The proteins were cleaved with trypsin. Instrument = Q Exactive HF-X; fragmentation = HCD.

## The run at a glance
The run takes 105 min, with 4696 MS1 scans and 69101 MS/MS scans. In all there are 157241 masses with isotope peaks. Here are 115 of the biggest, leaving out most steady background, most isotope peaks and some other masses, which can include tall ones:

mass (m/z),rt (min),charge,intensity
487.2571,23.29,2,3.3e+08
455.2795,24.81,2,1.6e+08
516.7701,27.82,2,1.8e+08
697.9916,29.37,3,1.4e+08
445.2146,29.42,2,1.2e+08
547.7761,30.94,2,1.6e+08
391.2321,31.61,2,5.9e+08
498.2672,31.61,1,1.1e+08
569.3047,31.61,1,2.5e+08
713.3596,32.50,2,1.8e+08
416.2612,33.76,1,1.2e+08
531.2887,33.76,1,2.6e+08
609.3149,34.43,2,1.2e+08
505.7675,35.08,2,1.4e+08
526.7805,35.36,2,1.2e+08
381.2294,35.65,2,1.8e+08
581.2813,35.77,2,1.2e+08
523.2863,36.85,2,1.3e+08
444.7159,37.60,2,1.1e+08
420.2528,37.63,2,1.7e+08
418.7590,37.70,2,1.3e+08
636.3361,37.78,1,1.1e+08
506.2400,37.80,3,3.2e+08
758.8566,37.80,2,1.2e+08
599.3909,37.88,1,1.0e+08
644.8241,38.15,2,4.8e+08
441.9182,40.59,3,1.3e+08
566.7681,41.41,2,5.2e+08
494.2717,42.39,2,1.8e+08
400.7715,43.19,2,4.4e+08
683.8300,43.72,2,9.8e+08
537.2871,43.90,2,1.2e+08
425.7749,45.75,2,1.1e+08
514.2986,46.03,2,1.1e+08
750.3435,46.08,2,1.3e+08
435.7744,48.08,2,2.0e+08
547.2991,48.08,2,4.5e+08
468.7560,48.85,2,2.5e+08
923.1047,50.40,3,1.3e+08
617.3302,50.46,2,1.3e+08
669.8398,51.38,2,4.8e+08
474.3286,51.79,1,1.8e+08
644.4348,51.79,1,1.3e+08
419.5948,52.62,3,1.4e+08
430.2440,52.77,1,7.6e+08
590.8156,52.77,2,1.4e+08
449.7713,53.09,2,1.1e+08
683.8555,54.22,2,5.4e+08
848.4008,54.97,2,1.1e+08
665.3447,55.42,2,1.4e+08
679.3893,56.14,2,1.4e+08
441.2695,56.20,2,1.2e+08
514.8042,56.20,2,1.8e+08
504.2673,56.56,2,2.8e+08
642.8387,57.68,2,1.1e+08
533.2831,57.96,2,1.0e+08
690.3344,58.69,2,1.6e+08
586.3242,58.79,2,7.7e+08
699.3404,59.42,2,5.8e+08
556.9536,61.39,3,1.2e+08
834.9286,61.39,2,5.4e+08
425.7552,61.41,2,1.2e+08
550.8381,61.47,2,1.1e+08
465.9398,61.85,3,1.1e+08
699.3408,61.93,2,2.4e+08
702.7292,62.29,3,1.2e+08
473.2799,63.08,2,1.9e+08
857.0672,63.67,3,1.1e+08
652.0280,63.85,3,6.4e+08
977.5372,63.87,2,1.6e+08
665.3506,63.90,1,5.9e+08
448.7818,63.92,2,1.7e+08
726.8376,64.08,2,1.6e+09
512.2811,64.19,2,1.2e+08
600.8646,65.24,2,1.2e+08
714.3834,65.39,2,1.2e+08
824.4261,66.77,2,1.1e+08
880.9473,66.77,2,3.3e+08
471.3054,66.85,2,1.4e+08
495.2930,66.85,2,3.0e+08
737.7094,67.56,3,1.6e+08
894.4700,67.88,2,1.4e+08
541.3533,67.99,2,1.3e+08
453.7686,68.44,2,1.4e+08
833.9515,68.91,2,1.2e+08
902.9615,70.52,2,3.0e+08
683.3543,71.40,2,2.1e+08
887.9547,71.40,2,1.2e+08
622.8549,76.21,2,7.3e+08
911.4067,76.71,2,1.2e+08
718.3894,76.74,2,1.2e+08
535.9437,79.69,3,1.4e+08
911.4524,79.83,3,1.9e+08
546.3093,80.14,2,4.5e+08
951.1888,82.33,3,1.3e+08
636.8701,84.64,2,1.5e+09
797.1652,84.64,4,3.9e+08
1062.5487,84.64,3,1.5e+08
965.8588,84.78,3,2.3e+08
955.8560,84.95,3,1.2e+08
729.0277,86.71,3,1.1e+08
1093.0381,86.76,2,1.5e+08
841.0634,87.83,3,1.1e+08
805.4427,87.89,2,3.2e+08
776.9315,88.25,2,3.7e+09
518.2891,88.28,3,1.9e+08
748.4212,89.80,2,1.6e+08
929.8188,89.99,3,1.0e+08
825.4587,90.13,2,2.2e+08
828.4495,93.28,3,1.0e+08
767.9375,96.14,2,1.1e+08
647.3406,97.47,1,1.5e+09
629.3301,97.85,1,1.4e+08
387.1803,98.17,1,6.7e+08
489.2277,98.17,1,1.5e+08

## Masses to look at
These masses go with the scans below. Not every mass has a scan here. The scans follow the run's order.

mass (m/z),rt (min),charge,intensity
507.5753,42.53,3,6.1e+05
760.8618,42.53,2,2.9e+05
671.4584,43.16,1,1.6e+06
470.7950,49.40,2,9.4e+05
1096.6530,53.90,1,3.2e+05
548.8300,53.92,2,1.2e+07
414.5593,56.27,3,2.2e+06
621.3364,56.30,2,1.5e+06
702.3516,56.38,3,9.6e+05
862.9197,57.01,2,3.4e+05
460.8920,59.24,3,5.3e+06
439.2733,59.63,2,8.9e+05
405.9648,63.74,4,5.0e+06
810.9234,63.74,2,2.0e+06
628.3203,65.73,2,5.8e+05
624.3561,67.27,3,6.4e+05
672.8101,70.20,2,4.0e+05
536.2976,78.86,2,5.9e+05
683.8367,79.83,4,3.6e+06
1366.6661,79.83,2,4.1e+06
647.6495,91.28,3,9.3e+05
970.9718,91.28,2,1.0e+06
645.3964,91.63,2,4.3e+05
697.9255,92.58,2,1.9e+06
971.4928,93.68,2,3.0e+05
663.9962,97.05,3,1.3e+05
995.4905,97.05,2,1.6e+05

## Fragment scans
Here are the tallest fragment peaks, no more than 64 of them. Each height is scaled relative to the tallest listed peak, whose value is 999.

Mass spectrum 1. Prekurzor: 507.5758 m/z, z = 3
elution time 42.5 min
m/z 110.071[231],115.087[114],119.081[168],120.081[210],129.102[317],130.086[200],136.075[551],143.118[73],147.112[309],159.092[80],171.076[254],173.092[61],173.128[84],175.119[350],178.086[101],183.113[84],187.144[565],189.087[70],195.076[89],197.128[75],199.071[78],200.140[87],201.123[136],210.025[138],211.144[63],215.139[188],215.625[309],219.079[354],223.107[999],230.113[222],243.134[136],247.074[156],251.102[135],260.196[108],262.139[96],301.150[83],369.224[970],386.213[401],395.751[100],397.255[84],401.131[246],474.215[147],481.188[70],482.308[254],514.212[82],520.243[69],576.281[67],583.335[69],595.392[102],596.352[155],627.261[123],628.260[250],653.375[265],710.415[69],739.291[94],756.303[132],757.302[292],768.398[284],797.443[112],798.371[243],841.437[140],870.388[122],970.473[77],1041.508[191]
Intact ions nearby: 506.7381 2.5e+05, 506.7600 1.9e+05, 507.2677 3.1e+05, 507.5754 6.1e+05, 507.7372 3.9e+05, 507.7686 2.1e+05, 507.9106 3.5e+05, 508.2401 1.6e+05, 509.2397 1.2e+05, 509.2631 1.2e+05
Assigned peaks:
147.112: y1
260.196: y2
397.255: y3
583.335: y4
841.437: y7
970.473: y8
1041.508: y9
251.102: b2
129.102: y1-H2O
130.086: y1-NH3
576.281: y10-H2O^2+
223.107: a2
301.150: int(TQA)
110.071: imm. H
136.075: imm. Y
159.092: imm. W
Leading candidate: SYTQAEGSNWHLK
Posterior probability: 99%

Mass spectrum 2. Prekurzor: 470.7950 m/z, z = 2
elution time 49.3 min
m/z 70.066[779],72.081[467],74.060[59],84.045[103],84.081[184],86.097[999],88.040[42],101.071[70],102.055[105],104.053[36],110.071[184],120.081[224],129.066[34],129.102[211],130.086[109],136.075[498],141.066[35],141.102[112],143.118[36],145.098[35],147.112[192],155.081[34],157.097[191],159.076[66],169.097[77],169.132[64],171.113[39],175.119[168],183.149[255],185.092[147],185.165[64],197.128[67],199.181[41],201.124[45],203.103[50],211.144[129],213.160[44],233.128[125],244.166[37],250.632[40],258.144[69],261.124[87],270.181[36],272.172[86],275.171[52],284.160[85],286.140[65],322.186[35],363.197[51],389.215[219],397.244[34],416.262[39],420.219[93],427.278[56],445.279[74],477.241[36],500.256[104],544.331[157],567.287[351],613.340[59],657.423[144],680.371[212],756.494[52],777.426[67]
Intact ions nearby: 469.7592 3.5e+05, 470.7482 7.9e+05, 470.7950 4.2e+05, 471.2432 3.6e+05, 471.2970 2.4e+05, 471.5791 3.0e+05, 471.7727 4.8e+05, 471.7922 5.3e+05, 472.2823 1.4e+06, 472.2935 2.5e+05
Assigned peaks:
147.112: y1
275.171: y2
445.279: y4
657.423: y6
756.494: y7
427.278: y8^2+
185.092: b2
284.160: b3
397.244: b4
129.102: y1-H2O
130.086: y1-NH3
258.144: y2-NH3
157.097: a2
143.118: int(GI-CO)
169.132: int(PV-CO)
171.113: int(GI)
185.165: int(VL-CO)
197.128: int(PV)
213.160: int(VL)
270.181: int(LVG)
70.066: imm. P
72.081: imm. V
84.045: imm. Q-NH3
84.081: imm. K-NH3
86.097: imm. L/I
101.071: imm. Q
Leading candidate: SPVLVGIQK
Posterior probability: 99%

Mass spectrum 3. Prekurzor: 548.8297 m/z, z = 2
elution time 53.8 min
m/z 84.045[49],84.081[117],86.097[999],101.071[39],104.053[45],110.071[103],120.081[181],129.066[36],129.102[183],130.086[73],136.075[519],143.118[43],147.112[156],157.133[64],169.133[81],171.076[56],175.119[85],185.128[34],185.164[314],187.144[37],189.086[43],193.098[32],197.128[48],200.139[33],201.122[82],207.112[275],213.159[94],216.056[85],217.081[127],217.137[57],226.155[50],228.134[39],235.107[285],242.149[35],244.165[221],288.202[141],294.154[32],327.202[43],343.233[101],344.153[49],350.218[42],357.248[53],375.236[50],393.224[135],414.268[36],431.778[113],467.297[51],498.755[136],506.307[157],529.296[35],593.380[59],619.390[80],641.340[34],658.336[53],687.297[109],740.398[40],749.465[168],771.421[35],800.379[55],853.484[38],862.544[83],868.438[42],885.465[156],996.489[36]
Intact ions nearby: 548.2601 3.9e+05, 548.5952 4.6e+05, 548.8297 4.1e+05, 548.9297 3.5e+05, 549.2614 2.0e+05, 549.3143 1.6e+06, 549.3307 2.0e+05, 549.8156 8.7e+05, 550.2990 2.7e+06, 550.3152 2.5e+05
Assigned peaks:
147.112: y1
244.165: y2
357.248: y3
593.380: y5
749.465: y7
375.236: y7^2+
862.544: y8
431.778: y8^2+
467.297: y9^2+
235.107: b2
641.340: b6
740.398: b7
853.484: b8
129.102: y1-H2O
130.086: y1-NH3
226.155: y2-H2O
207.112: a2
157.133: int(AI-CO)
185.128: int(AI)
242.149: int(AIG)
294.154: int(GVH)
350.218: int(HVL)
393.224: int(GVHV)
84.081: imm. K-NH3
86.097: imm. L/I
110.071: imm. H
136.075: imm. Y
Leading candidate: YAIGVHVLPK
Posterior probability: 99%
Further peaks fit a co-eluting peptide: VINLEDAPVK, charge 2, m/z 549.31; its peaks: b2 213.159, b3 327.202, y3 343.233, y4 414.268, y5 529.296, y6 658.336, y7 771.421, y8 885.465

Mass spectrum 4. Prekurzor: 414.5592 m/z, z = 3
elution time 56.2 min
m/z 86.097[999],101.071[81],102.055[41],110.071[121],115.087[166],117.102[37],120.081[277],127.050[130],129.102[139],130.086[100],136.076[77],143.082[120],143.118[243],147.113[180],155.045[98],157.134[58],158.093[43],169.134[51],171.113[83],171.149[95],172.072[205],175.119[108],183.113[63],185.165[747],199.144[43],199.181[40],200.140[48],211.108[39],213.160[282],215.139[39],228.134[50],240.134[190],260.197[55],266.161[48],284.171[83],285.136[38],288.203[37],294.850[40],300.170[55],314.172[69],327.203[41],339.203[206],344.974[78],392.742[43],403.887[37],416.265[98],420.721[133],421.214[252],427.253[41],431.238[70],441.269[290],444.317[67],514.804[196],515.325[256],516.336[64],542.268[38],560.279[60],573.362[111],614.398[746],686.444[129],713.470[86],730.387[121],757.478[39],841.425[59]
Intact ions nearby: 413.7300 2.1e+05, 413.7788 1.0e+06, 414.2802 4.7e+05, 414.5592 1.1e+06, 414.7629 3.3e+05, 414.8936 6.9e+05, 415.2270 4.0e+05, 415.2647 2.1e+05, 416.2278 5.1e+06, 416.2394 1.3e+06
Assigned peaks:
147.113: y1
284.171: y2
431.238: y3
560.279: y4
730.387: y6
172.072: b2
129.102: y1-H2O
130.086: y1-NH3
266.161: y2-H2O
542.268: y4-H2O
841.425: y7-NH3
420.721: y7-H2O^2+
421.214: y7-NH3^2+
155.045: b2-NH3
327.203: int(NLV)
86.097: imm. L/I
101.071: imm. Q
102.055: imm. E
110.071: imm. H
120.081: imm. F
Leading candidate: GNLVQGLEFHK
Posterior probability: 99%

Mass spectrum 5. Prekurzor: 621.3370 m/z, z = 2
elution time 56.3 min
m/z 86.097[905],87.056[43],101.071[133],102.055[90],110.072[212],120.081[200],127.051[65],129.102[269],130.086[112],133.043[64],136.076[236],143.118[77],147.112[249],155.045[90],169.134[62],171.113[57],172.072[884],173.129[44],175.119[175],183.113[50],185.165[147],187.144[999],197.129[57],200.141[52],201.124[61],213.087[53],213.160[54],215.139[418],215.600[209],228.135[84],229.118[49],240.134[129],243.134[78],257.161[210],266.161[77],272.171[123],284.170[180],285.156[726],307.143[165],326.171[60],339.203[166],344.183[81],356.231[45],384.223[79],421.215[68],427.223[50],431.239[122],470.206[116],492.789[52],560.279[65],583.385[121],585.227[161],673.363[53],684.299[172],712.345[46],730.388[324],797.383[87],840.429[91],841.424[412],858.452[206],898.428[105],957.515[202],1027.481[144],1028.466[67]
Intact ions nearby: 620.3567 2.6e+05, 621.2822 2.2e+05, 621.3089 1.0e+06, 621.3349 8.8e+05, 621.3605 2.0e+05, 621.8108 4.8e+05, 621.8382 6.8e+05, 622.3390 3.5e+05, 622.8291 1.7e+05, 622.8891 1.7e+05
Same neutral mass as scan 4, in a different charge state and at about the same time. Recurring here: that scan's b2, y1, y2, y3, y4 and y6.
Assigned peaks:
147.112: y1
284.170: y2
431.239: y3
560.279: y4
673.363: y5
730.388: y6
858.452: y7
957.515: y8
172.072: b2
285.156: b3
384.223: b4
129.102: y1-H2O
130.086: y1-NH3
266.161: y2-H2O
840.429: y7-H2O
841.424: y7-NH3
421.215: y7-NH3^2+
155.045: b2-NH3
257.161: a3
356.231: a4
143.118: int(GL-CO)
171.113: int(GL)
185.165: int(LV-CO)
200.141: int(NL-CO)
213.160: int(LV)
215.139: int(LE-CO)
228.135: int(NL)
243.134: int(LE)
86.097: imm. L/I
87.056: imm. N
101.071: imm. Q
102.055: imm. E
110.072: imm. H
120.081: imm. F
Leading candidate: GNLVQGLEFHK
Posterior probability: 99%

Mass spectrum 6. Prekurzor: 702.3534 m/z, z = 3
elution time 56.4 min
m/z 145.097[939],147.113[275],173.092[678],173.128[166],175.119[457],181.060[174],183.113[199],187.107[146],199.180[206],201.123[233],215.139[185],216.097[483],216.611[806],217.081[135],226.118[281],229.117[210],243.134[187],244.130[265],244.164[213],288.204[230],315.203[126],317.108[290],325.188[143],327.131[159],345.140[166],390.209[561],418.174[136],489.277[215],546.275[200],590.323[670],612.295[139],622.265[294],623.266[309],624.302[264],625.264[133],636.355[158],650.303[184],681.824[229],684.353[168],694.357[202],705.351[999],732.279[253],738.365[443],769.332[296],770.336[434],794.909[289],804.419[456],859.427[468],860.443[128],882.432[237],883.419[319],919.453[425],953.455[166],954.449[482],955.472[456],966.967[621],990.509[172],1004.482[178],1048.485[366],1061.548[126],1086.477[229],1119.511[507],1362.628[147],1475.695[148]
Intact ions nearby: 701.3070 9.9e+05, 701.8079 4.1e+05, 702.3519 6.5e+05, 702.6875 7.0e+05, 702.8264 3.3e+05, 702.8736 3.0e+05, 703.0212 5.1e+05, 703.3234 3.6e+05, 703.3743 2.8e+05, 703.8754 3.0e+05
Assigned peaks: no assignments
Leading candidate: no peptide assigned

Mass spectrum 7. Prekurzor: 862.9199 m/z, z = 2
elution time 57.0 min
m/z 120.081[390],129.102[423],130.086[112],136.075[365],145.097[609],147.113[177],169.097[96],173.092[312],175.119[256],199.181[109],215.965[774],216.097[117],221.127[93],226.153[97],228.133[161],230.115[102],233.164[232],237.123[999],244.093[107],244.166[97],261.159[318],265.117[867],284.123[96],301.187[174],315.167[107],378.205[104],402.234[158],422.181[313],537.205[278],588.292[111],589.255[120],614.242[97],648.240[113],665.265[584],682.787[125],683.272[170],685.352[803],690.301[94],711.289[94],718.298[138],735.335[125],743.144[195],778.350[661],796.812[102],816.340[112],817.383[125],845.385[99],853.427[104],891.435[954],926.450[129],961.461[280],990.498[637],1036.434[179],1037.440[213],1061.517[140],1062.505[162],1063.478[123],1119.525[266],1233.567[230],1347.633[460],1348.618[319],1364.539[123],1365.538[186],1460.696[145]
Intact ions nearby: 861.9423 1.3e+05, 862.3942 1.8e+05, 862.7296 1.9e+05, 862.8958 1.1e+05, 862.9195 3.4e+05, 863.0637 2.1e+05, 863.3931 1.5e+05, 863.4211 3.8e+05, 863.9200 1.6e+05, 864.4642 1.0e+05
Assigned peaks:
175.119: y1
422.181: y3
537.205: y4
665.265: y5
778.350: y6
891.435: y7
990.498: y8
1119.525: y9
1233.567: y10
1347.633: y11
1460.696: y12
265.117: b2
378.205: b3
735.335: b6
648.240: y5-NH3
589.255: b5-NH3
718.298: b6-NH3
817.383: b7-NH3
237.123: a2
216.097: int(NE-CO)
228.133: int(IN)
244.093: int(NE)
136.075: imm. Y
Leading candidate: TYINNEVLIQDSC[+57.0215]R
Posterior probability: 99%

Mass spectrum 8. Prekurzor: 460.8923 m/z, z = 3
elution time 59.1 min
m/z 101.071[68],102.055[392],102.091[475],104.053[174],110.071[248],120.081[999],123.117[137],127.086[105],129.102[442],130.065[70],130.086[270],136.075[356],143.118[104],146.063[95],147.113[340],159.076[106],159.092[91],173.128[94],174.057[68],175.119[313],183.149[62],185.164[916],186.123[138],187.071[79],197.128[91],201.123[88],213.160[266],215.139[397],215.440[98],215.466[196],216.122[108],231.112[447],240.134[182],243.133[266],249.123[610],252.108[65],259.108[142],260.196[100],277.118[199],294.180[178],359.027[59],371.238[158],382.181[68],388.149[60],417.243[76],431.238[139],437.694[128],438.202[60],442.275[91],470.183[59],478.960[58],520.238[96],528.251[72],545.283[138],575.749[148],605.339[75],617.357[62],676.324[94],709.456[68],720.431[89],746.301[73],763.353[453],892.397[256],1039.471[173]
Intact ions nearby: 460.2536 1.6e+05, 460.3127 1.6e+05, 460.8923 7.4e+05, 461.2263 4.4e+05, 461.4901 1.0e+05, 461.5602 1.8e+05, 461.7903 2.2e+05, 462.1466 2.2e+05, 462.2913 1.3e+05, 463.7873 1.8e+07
Assigned peaks: no assignments
Leading candidate: no confident match

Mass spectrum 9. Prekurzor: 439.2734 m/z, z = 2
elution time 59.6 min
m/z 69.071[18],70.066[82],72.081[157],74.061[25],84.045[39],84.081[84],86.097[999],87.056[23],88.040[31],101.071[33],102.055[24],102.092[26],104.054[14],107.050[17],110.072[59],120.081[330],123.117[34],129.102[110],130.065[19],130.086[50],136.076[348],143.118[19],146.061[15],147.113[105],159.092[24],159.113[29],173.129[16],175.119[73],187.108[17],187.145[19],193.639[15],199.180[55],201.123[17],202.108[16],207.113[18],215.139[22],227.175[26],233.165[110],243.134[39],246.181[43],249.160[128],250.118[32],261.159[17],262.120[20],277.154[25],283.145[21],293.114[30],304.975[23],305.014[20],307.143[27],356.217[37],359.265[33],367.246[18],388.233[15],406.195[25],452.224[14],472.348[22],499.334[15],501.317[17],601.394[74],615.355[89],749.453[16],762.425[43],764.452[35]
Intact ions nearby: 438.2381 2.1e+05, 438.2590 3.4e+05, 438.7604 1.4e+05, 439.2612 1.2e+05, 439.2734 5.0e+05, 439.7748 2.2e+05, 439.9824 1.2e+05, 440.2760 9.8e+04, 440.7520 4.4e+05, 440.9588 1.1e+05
Assigned peaks:
147.113: y1
246.181: y2
359.265: y3
472.348: y4
601.394: y5
764.452: y6
277.154: b2
406.195: b3
129.102: y1-H2O
130.086: y1-NH3
249.160: a2
199.180: int(IL-CO)
215.139: int(EI-CO)
227.175: int(IL)
243.134: int(EI)
293.114: int(YE)
356.217: int(EIL)
72.081: imm. V
84.045: imm. E-H2O
84.081: imm. K-NH3
86.097: imm. L/I
102.055: imm. E
136.076: imm. Y
Leading candidate: LYEILVK
Posterior probability: 99%

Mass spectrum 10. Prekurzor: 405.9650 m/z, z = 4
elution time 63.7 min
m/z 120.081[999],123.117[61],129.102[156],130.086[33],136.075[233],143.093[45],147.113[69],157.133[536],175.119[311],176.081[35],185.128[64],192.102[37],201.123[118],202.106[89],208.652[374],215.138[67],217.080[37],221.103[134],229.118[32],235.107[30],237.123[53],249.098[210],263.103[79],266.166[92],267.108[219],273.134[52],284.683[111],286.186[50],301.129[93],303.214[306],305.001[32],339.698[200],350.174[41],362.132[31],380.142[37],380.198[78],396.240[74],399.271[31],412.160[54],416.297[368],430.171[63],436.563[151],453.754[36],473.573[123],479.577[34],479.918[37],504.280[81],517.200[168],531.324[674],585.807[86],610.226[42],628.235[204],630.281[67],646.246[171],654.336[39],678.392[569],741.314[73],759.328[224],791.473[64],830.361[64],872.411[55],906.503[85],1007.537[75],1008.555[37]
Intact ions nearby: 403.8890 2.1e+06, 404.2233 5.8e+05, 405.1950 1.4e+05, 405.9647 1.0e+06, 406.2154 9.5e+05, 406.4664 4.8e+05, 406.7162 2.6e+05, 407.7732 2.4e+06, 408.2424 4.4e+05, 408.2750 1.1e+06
Assigned peaks:
175.119: y1
303.214: y2
416.297: y3
208.652: y3^2+
531.324: y4
266.166: y4^2+
678.392: y5
339.698: y5^2+
791.473: y6
396.240: y6^2+
906.503: y7
453.754: y7^2+
504.280: y8^2+
585.807: y9^2+
654.336: y10^2+
436.563: y10^3+
479.577: y11^3+
185.128: b2
830.361: b7
286.186: y2-NH3
399.271: y3-NH3
157.133: a2
201.123: int(DI-CO)
217.080: int(TD)
229.118: int(DI)
235.107: int(FD-CO)
249.098: int(EH-H2O)
263.103: int(FD)
267.108: int(EH)
273.134: int(HY-CO)
301.129: int(HY)
362.132: int(YTD-H2O)
380.142: int(YTD)
412.160: int(EHY-H2O)
430.171: int(EHY)
517.200: int(HYTD)
120.081: imm. F
136.075: imm. Y
Leading candidate: ALEHYTDIFDIKR
Posterior probability: 99%

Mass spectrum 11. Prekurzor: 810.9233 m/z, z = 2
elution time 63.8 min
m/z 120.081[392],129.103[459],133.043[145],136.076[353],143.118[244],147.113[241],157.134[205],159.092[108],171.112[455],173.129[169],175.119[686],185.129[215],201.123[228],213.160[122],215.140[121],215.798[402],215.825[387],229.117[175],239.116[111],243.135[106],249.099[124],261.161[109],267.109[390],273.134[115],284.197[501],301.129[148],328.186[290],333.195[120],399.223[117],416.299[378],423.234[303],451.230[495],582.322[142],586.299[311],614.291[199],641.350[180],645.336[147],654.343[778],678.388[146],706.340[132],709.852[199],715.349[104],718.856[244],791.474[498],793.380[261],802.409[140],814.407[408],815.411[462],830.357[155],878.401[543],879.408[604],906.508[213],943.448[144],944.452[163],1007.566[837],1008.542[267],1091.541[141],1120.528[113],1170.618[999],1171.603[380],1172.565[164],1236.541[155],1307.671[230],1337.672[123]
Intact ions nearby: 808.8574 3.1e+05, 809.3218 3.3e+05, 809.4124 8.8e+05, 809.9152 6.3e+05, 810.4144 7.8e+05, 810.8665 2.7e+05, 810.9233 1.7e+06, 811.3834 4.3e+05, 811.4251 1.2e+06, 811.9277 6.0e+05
The same neutral mass as scan 10, at another charge and at about the same time. Shared peaks include that scan's b2, b7, y1, y3, y5, y6, y7 and y10^2+.
Assigned peaks:
175.119: y1
416.299: y3
678.388: y5
791.474: y6
906.508: y7
1007.566: y8
1170.618: y9
1307.671: y10
654.343: y10^2+
718.856: y11^2+
185.129: b2
451.230: b4
614.291: b5
715.349: b6
830.357: b7
943.448: b8
645.336: y10-H2O^2+
709.852: y11-H2O^2+
157.134: a2
423.234: a4
586.299: a5
802.409: parent-NH3^2+
201.123: int(DI-CO)
215.140: int(LE-CO)
229.117: int(DI)
239.116: int(EH-CO)
243.135: int(LE)
249.099: int(EH-H2O)
261.161: int(IF)
267.109: int(EH)
273.134: int(HY-CO)
301.129: int(HY)
120.081: imm. F
136.076: imm. Y
944.452: b8 isotope
Leading candidate: ALEHYTDIFDIKR
Posterior probability: 99%

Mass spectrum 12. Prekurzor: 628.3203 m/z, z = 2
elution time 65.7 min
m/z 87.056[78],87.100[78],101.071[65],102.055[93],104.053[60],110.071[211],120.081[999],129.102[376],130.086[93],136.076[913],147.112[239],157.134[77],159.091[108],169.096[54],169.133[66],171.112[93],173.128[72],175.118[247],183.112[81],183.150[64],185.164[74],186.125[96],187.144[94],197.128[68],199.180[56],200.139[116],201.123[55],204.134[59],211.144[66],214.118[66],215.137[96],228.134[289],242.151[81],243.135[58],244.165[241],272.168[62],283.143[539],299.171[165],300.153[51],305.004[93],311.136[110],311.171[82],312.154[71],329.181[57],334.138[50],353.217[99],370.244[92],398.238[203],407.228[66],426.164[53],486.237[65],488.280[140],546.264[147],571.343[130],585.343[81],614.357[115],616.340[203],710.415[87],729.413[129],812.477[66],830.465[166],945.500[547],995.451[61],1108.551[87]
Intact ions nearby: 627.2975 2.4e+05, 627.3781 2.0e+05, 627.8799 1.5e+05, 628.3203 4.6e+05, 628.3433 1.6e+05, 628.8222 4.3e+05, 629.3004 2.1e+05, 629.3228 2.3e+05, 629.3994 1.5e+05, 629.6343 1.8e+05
Assigned peaks:
175.118: y1
488.280: y4
616.340: y5
729.413: y6
830.465: y7
945.500: y8
1108.551: y9
311.136: b2
426.164: b3
812.477: y7-H2O
407.228: y7-NH3^2+
546.264: y9-NH3^2+
283.143: a2
187.144: int(TL-CO)
197.128: int(TL-H2O)
215.137: int(TL)
242.151: int(LQ)
101.071: imm. Q
102.055: imm. E
120.081: imm. F
136.076: imm. Y
Leading candidate: FYDTLQALER
Posterior probability: 99%

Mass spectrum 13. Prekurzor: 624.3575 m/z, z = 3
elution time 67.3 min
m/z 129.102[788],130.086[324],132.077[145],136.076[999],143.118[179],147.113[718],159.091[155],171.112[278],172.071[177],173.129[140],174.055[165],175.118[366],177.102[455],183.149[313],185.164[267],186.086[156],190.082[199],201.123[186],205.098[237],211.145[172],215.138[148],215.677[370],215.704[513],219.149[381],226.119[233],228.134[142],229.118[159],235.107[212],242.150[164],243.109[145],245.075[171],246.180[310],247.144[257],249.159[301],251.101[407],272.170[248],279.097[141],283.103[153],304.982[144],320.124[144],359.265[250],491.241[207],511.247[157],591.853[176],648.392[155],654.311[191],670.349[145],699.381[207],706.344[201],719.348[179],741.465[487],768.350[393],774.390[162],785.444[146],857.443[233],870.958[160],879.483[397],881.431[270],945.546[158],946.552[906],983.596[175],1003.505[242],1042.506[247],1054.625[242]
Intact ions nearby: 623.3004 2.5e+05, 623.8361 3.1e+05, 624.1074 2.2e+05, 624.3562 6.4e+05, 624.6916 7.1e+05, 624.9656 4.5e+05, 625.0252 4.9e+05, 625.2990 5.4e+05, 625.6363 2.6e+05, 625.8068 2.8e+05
Assigned peaks:
147.113: y1
246.180: y2
359.265: y3
741.465: y6
983.596: y8
1054.625: y9
591.853: y10^2+
648.392: y11^2+
879.483: y15^2+
171.112: b2
129.102: y1-H2O
130.086: y1-NH3
785.444: y13-NH3^2+
143.118: a2
136.076: imm. Y
159.091: imm. W
Leading candidate: LGNQYIQANKPWVLVK
Posterior probability: 99%

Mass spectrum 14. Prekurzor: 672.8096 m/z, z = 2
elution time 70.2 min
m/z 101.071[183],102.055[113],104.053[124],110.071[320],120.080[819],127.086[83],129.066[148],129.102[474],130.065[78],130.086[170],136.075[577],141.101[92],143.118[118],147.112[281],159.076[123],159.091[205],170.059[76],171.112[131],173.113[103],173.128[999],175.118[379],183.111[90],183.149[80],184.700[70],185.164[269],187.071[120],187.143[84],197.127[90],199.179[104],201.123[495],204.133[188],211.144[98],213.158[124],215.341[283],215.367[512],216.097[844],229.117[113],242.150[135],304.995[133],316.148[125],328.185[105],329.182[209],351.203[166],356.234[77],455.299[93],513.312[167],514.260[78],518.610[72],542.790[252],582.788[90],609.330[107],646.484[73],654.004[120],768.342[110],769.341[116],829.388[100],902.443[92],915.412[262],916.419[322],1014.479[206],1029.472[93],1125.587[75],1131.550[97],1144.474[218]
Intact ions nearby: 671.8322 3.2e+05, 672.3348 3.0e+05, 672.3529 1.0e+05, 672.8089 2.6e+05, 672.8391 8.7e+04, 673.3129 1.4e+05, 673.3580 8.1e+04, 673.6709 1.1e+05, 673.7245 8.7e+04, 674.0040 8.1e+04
Assigned peaks:
147.112: y1
204.133: y2
351.203: y3
514.260: y4
829.388: y6
1029.472: y8
1144.474: y9
201.123: b2
316.148: b3
129.102: y1-H2O
130.086: y1-NH3
183.111: b2-H2O
173.128: a2
102.055: imm. E
120.080: imm. F
136.075: imm. Y
159.091: imm. W
Leading candidate: SLDAEEWYFGK
Posterior probability: 99%

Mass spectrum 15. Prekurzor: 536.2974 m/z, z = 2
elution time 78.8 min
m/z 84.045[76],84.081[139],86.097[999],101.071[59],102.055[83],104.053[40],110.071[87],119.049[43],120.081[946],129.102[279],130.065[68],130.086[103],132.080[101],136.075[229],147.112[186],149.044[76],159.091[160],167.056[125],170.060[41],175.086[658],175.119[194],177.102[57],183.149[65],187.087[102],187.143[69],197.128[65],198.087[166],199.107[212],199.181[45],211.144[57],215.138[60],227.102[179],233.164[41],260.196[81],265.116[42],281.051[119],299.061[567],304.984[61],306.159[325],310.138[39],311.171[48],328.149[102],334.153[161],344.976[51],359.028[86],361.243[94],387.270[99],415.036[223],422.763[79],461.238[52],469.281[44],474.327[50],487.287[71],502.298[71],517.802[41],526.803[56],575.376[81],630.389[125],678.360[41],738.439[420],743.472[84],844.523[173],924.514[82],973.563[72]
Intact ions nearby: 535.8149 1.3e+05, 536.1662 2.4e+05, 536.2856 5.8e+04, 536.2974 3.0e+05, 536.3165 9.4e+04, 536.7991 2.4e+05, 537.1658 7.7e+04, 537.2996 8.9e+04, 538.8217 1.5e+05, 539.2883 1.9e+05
Assigned peaks:
147.112: y1
260.196: y2
361.243: y3
474.327: y4
575.376: y5
738.439: y6
924.514: y7
334.153: b2
129.102: y1-H2O
130.086: y1-NH3
306.159: a2
187.143: int(TL-CO)
197.128: int(TL-H2O)
215.138: int(TL)
265.116: int(YT)
84.081: imm. K-NH3
86.097: imm. L/I
120.081: imm. F
136.075: imm. Y
159.091: imm. W
Leading candidate: FWYTLTLK
Posterior probability: 99%

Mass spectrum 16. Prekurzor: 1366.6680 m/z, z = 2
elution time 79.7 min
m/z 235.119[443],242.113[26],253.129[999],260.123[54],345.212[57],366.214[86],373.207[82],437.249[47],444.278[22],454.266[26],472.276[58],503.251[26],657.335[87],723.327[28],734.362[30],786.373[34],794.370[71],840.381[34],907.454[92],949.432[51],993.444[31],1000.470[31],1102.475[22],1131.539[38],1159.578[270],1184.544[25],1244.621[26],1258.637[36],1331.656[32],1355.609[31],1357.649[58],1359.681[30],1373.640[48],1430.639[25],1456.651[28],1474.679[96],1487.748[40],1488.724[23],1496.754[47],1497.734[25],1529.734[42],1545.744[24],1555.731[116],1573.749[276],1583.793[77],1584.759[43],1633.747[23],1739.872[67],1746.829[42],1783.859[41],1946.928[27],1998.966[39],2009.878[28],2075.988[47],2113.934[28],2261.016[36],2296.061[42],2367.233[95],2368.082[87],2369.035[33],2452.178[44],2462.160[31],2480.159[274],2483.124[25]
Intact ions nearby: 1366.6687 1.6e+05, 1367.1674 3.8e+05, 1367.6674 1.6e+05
Assigned peaks:
253.129: y2
366.214: y3
437.249: y4
657.335: y6
786.373: y7
949.432: y8
1159.578: y10
1258.637: y11
1359.681: y12
1496.754: y13
1583.793: y14
1739.872: y16
1998.966: y19
2261.016: y21
260.123: b3
373.207: b4
472.276: b5
734.362: b7
993.444: b10
1373.640: b14
1474.679: b15
1573.749: b16
1783.859: b18
1946.928: b19
2075.988: b20
2296.061: b22
2480.159: b24
235.119: y2-H2O
242.113: b3-H2O
454.266: b5-H2O
1131.539: b12-H2O
1355.609: b14-H2O
1456.651: b15-H2O
1555.731: b16-H2O
2462.160: b24-H2O
345.212: a4
444.278: a5
1545.744: a16
1357.649: parent-H2O^2+
503.251: int(PIYE)
Leading candidate: TTGIVFDSGDGVSHTVPIYEGYALPH
Posterior probability: 99%

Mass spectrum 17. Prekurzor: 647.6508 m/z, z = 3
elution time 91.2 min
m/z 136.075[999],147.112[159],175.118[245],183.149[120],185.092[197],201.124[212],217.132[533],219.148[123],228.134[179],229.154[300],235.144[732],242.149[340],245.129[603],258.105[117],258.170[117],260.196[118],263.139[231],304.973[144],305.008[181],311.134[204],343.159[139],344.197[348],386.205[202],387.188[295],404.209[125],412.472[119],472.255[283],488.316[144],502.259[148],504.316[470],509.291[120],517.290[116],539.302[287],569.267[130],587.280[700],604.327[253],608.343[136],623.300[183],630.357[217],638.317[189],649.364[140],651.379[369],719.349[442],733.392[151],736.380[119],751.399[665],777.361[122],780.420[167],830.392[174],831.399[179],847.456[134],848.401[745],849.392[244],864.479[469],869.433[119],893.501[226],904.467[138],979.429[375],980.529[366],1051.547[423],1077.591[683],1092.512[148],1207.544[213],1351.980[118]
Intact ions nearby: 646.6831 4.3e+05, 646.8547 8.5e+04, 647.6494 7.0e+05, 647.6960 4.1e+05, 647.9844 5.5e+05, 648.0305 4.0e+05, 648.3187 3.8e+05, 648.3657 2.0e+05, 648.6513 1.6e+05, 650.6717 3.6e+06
Assigned peaks:
147.112: y1
404.209: y3
517.290: y4
604.327: y5
719.349: y6
848.401: y7
979.429: y8
1092.512: y9
1207.544: y10
263.139: b2
849.392: b7
386.205: y3-H2O
387.188: y3-NH3
830.392: y7-H2O
245.129: b2-H2O
831.399: b7-H2O
235.144: a2
343.159: int(VQD)
472.255: int(PFVQ)
587.280: int(PFVQD)
136.075: imm. Y
Leading candidate: YVPFVQDLMEDSLQEK
Posterior probability: 99%

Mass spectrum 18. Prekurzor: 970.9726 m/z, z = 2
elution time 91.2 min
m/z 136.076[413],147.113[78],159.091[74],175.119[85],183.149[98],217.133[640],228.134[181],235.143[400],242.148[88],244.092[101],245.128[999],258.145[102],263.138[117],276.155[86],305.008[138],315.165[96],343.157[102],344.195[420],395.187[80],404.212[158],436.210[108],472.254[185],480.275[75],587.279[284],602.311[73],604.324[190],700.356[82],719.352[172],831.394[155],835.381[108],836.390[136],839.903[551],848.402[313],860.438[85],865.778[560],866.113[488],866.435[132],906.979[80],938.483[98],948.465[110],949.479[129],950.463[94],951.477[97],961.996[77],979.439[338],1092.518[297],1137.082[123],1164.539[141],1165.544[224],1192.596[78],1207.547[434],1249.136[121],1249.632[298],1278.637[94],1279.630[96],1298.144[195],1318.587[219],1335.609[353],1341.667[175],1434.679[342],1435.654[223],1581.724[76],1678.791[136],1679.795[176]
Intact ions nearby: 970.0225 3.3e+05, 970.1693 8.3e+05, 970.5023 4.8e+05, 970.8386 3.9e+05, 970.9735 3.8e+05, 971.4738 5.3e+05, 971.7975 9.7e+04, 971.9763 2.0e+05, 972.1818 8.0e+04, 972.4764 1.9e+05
Same neutral mass as scan 17, at another charge and at about the same time. Recurring here: scan 17's y1, y3, y5, y6, y7, y8, y9 and y10.
Assigned peaks:
147.113: y1
276.155: y2
404.212: y3
604.324: y5
719.352: y6
848.402: y7
979.439: y8
1092.518: y9
1207.547: y10
1335.609: y11
1434.679: y12
1581.724: y13
1678.791: y14
839.903: y14^2+
263.138: b2
258.145: y2-H2O
1318.587: y11-NH3
245.128: b2-H2O
831.394: b7-H2O
235.143: a2
228.134: int(VQ)
242.148: int(LQ)
244.092: int(QD)
343.157: int(VQD)
344.195: int(VPF)
472.254: int(PFVQ)
587.279: int(PFVQD)
136.076: imm. Y
1679.795: y14 isotope
Leading candidate: YVPFVQDLMEDSLQEK
Posterior probability: 99%

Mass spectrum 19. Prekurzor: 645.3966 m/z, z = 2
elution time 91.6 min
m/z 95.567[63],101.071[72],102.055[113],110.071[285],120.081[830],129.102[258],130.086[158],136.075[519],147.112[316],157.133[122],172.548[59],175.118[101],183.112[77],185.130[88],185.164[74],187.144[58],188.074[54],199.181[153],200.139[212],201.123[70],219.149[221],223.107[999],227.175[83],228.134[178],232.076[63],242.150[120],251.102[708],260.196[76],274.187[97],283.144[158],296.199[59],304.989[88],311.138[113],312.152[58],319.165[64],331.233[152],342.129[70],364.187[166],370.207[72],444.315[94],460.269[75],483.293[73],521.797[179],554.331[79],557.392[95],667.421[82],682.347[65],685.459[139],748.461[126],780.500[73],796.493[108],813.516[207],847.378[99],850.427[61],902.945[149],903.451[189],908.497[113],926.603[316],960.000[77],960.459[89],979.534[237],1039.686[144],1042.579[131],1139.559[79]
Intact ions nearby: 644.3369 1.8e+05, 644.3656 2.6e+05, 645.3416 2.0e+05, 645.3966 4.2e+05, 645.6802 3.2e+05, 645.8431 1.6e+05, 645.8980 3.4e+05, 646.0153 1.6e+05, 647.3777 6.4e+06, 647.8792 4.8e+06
Assigned peaks:
147.112: y1
260.196: y2
331.233: y3
444.315: y4
685.459: y6
813.516: y7
926.603: y8
1039.686: y9
251.102: b2
364.187: b3
129.102: y1-H2O
130.086: y1-NH3
796.493: y7-NH3
223.107: a2
157.133: int(LA-CO)
185.130: int(LA)
199.181: int(IL-CO)
227.175: int(IL)
242.150: int(LQ)
370.207: int(LQQ)
483.293: int(ILQQ)
101.071: imm. Q
136.075: imm. Y
Leading candidate: SYILQQLLAIK
Posterior probability: 99%

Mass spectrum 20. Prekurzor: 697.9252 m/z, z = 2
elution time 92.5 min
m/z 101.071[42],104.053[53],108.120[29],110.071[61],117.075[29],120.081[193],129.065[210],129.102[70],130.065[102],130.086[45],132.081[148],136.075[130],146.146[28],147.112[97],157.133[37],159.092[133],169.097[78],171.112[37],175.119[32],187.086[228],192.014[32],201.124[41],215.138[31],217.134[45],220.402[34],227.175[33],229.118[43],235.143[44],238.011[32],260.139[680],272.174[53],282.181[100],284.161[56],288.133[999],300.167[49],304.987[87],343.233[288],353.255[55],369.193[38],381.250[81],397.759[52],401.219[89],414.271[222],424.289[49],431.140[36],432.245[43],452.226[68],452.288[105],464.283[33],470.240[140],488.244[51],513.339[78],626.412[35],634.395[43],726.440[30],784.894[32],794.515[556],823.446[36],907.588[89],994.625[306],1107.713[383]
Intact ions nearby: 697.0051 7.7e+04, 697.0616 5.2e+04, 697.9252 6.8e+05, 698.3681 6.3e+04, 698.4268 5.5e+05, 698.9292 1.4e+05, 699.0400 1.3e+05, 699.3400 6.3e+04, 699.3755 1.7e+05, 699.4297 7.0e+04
Assigned peaks:
147.112: y1
343.233: y3
414.271: y4
513.339: y5
626.412: y6
794.515: y8
397.759: y8^2+
907.588: y9
994.625: y10
1107.713: y11
288.133: b2
401.219: b3
488.244: b4
129.102: y1-H2O
130.086: y1-NH3
470.240: b4-H2O
260.139: a2
169.097: int(PA)
171.112: int(VA)
201.124: int(LS)
282.181: int(LPA)
381.250: int(PALV)
452.288: int(PALVA)
159.092: imm. W
Leading candidate: TWLSLPALVAPVK
Posterior probability: 99%

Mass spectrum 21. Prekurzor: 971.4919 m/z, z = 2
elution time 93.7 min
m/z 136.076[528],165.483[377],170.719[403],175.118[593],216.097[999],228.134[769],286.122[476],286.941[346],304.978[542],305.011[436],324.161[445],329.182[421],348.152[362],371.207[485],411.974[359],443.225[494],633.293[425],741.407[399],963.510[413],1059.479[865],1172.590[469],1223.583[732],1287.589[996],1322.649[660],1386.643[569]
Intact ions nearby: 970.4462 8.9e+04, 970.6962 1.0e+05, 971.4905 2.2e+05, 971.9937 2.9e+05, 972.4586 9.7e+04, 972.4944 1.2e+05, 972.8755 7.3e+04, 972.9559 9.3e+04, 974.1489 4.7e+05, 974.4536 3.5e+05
Assigned peaks:
175.118: y1
1059.479: y8
1172.590: y9
1287.589: y10
216.097: b2
329.182: b3
443.225: b4
348.152: int(EAF)
136.076: imm. Y
Leading candidate: TNLNLVDIYNM[+15.9949]IEAFR
Posterior probability: 90%

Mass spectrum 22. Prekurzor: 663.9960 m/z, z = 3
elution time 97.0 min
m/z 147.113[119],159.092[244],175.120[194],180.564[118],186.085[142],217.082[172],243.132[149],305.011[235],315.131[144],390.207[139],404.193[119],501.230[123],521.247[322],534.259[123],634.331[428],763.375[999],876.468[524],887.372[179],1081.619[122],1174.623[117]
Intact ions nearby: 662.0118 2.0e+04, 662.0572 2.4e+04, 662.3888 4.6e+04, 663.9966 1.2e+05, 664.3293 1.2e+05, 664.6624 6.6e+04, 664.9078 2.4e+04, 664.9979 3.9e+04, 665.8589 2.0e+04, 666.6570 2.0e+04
Assigned peaks:
175.120: y1
390.207: y3
521.247: y4
634.331: y5
763.375: y6
876.468: y7
1174.623: y10
217.082: b2
887.372: b8
186.085: int(AN)
243.132: int(LE)
315.131: int(NEA)
159.092: imm. W
Leading candidate: DTVNEAWANLLELMNTR
Posterior probability: 99%

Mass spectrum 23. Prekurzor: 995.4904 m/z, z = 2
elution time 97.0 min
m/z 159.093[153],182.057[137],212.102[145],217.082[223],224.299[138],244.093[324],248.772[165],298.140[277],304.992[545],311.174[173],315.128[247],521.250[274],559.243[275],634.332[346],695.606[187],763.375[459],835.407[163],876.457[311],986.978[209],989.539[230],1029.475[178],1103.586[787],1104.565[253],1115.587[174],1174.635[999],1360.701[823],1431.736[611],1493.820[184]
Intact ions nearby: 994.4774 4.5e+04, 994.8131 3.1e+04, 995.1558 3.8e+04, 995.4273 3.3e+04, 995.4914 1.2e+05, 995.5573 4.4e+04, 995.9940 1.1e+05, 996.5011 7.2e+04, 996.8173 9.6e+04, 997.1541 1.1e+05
The same neutral mass as scan 22, in a different charge state and at about the same time. Recurring here: scan 22's b2, y4, y5, y6 and y7.
Assigned peaks:
521.250: y4
634.332: y5
763.375: y6
876.457: y7
989.539: y8
1103.586: y9
1360.701: y11
1431.736: y12
217.082: b2
298.140: b3-H2O
986.978: parent-NH3^2+
244.093: int(NE)
315.128: int(NEA)
159.093: imm. W
Leading candidate: DTVNEAWANLLELMNTR
Posterior probability: 99%

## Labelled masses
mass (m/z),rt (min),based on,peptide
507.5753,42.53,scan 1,SYTQAEGSNWHLK
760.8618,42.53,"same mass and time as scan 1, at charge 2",SYTQAEGSNWHLK
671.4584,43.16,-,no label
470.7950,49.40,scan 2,SPVLVGIQK
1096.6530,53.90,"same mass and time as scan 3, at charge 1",YAIGVHVLPK
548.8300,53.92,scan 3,YAIGVHVLPK
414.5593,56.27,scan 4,GNLVQGLEFHK
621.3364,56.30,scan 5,GNLVQGLEFHK
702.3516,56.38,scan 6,no label
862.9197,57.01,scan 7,TYINNEVLIQDSC[+57.0215]R
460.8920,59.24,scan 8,no label
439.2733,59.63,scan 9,LYEILVK
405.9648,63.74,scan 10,ALEHYTDIFDIKR
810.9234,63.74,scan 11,ALEHYTDIFDIKR
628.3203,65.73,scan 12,FYDTLQALER
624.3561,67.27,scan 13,LGNQYIQANKPWVLVK
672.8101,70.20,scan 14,SLDAEEWYFGK
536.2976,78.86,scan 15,FWYTLTLK
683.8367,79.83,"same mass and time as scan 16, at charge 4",TTGIVFDSGDGVSHTVPIYEGYALPH
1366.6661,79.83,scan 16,TTGIVFDSGDGVSHTVPIYEGYALPH
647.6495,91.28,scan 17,YVPFVQDLMEDSLQEK
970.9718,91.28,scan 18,YVPFVQDLMEDSLQEK
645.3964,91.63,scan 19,SYILQQLLAIK
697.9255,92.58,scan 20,TWLSLPALVAPVK
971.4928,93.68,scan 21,TNLNLVDIYNM[+15.9949]IEAFR
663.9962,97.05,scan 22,DTVNEAWANLLELMNTR
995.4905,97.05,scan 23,DTVNEAWANLLELMNTR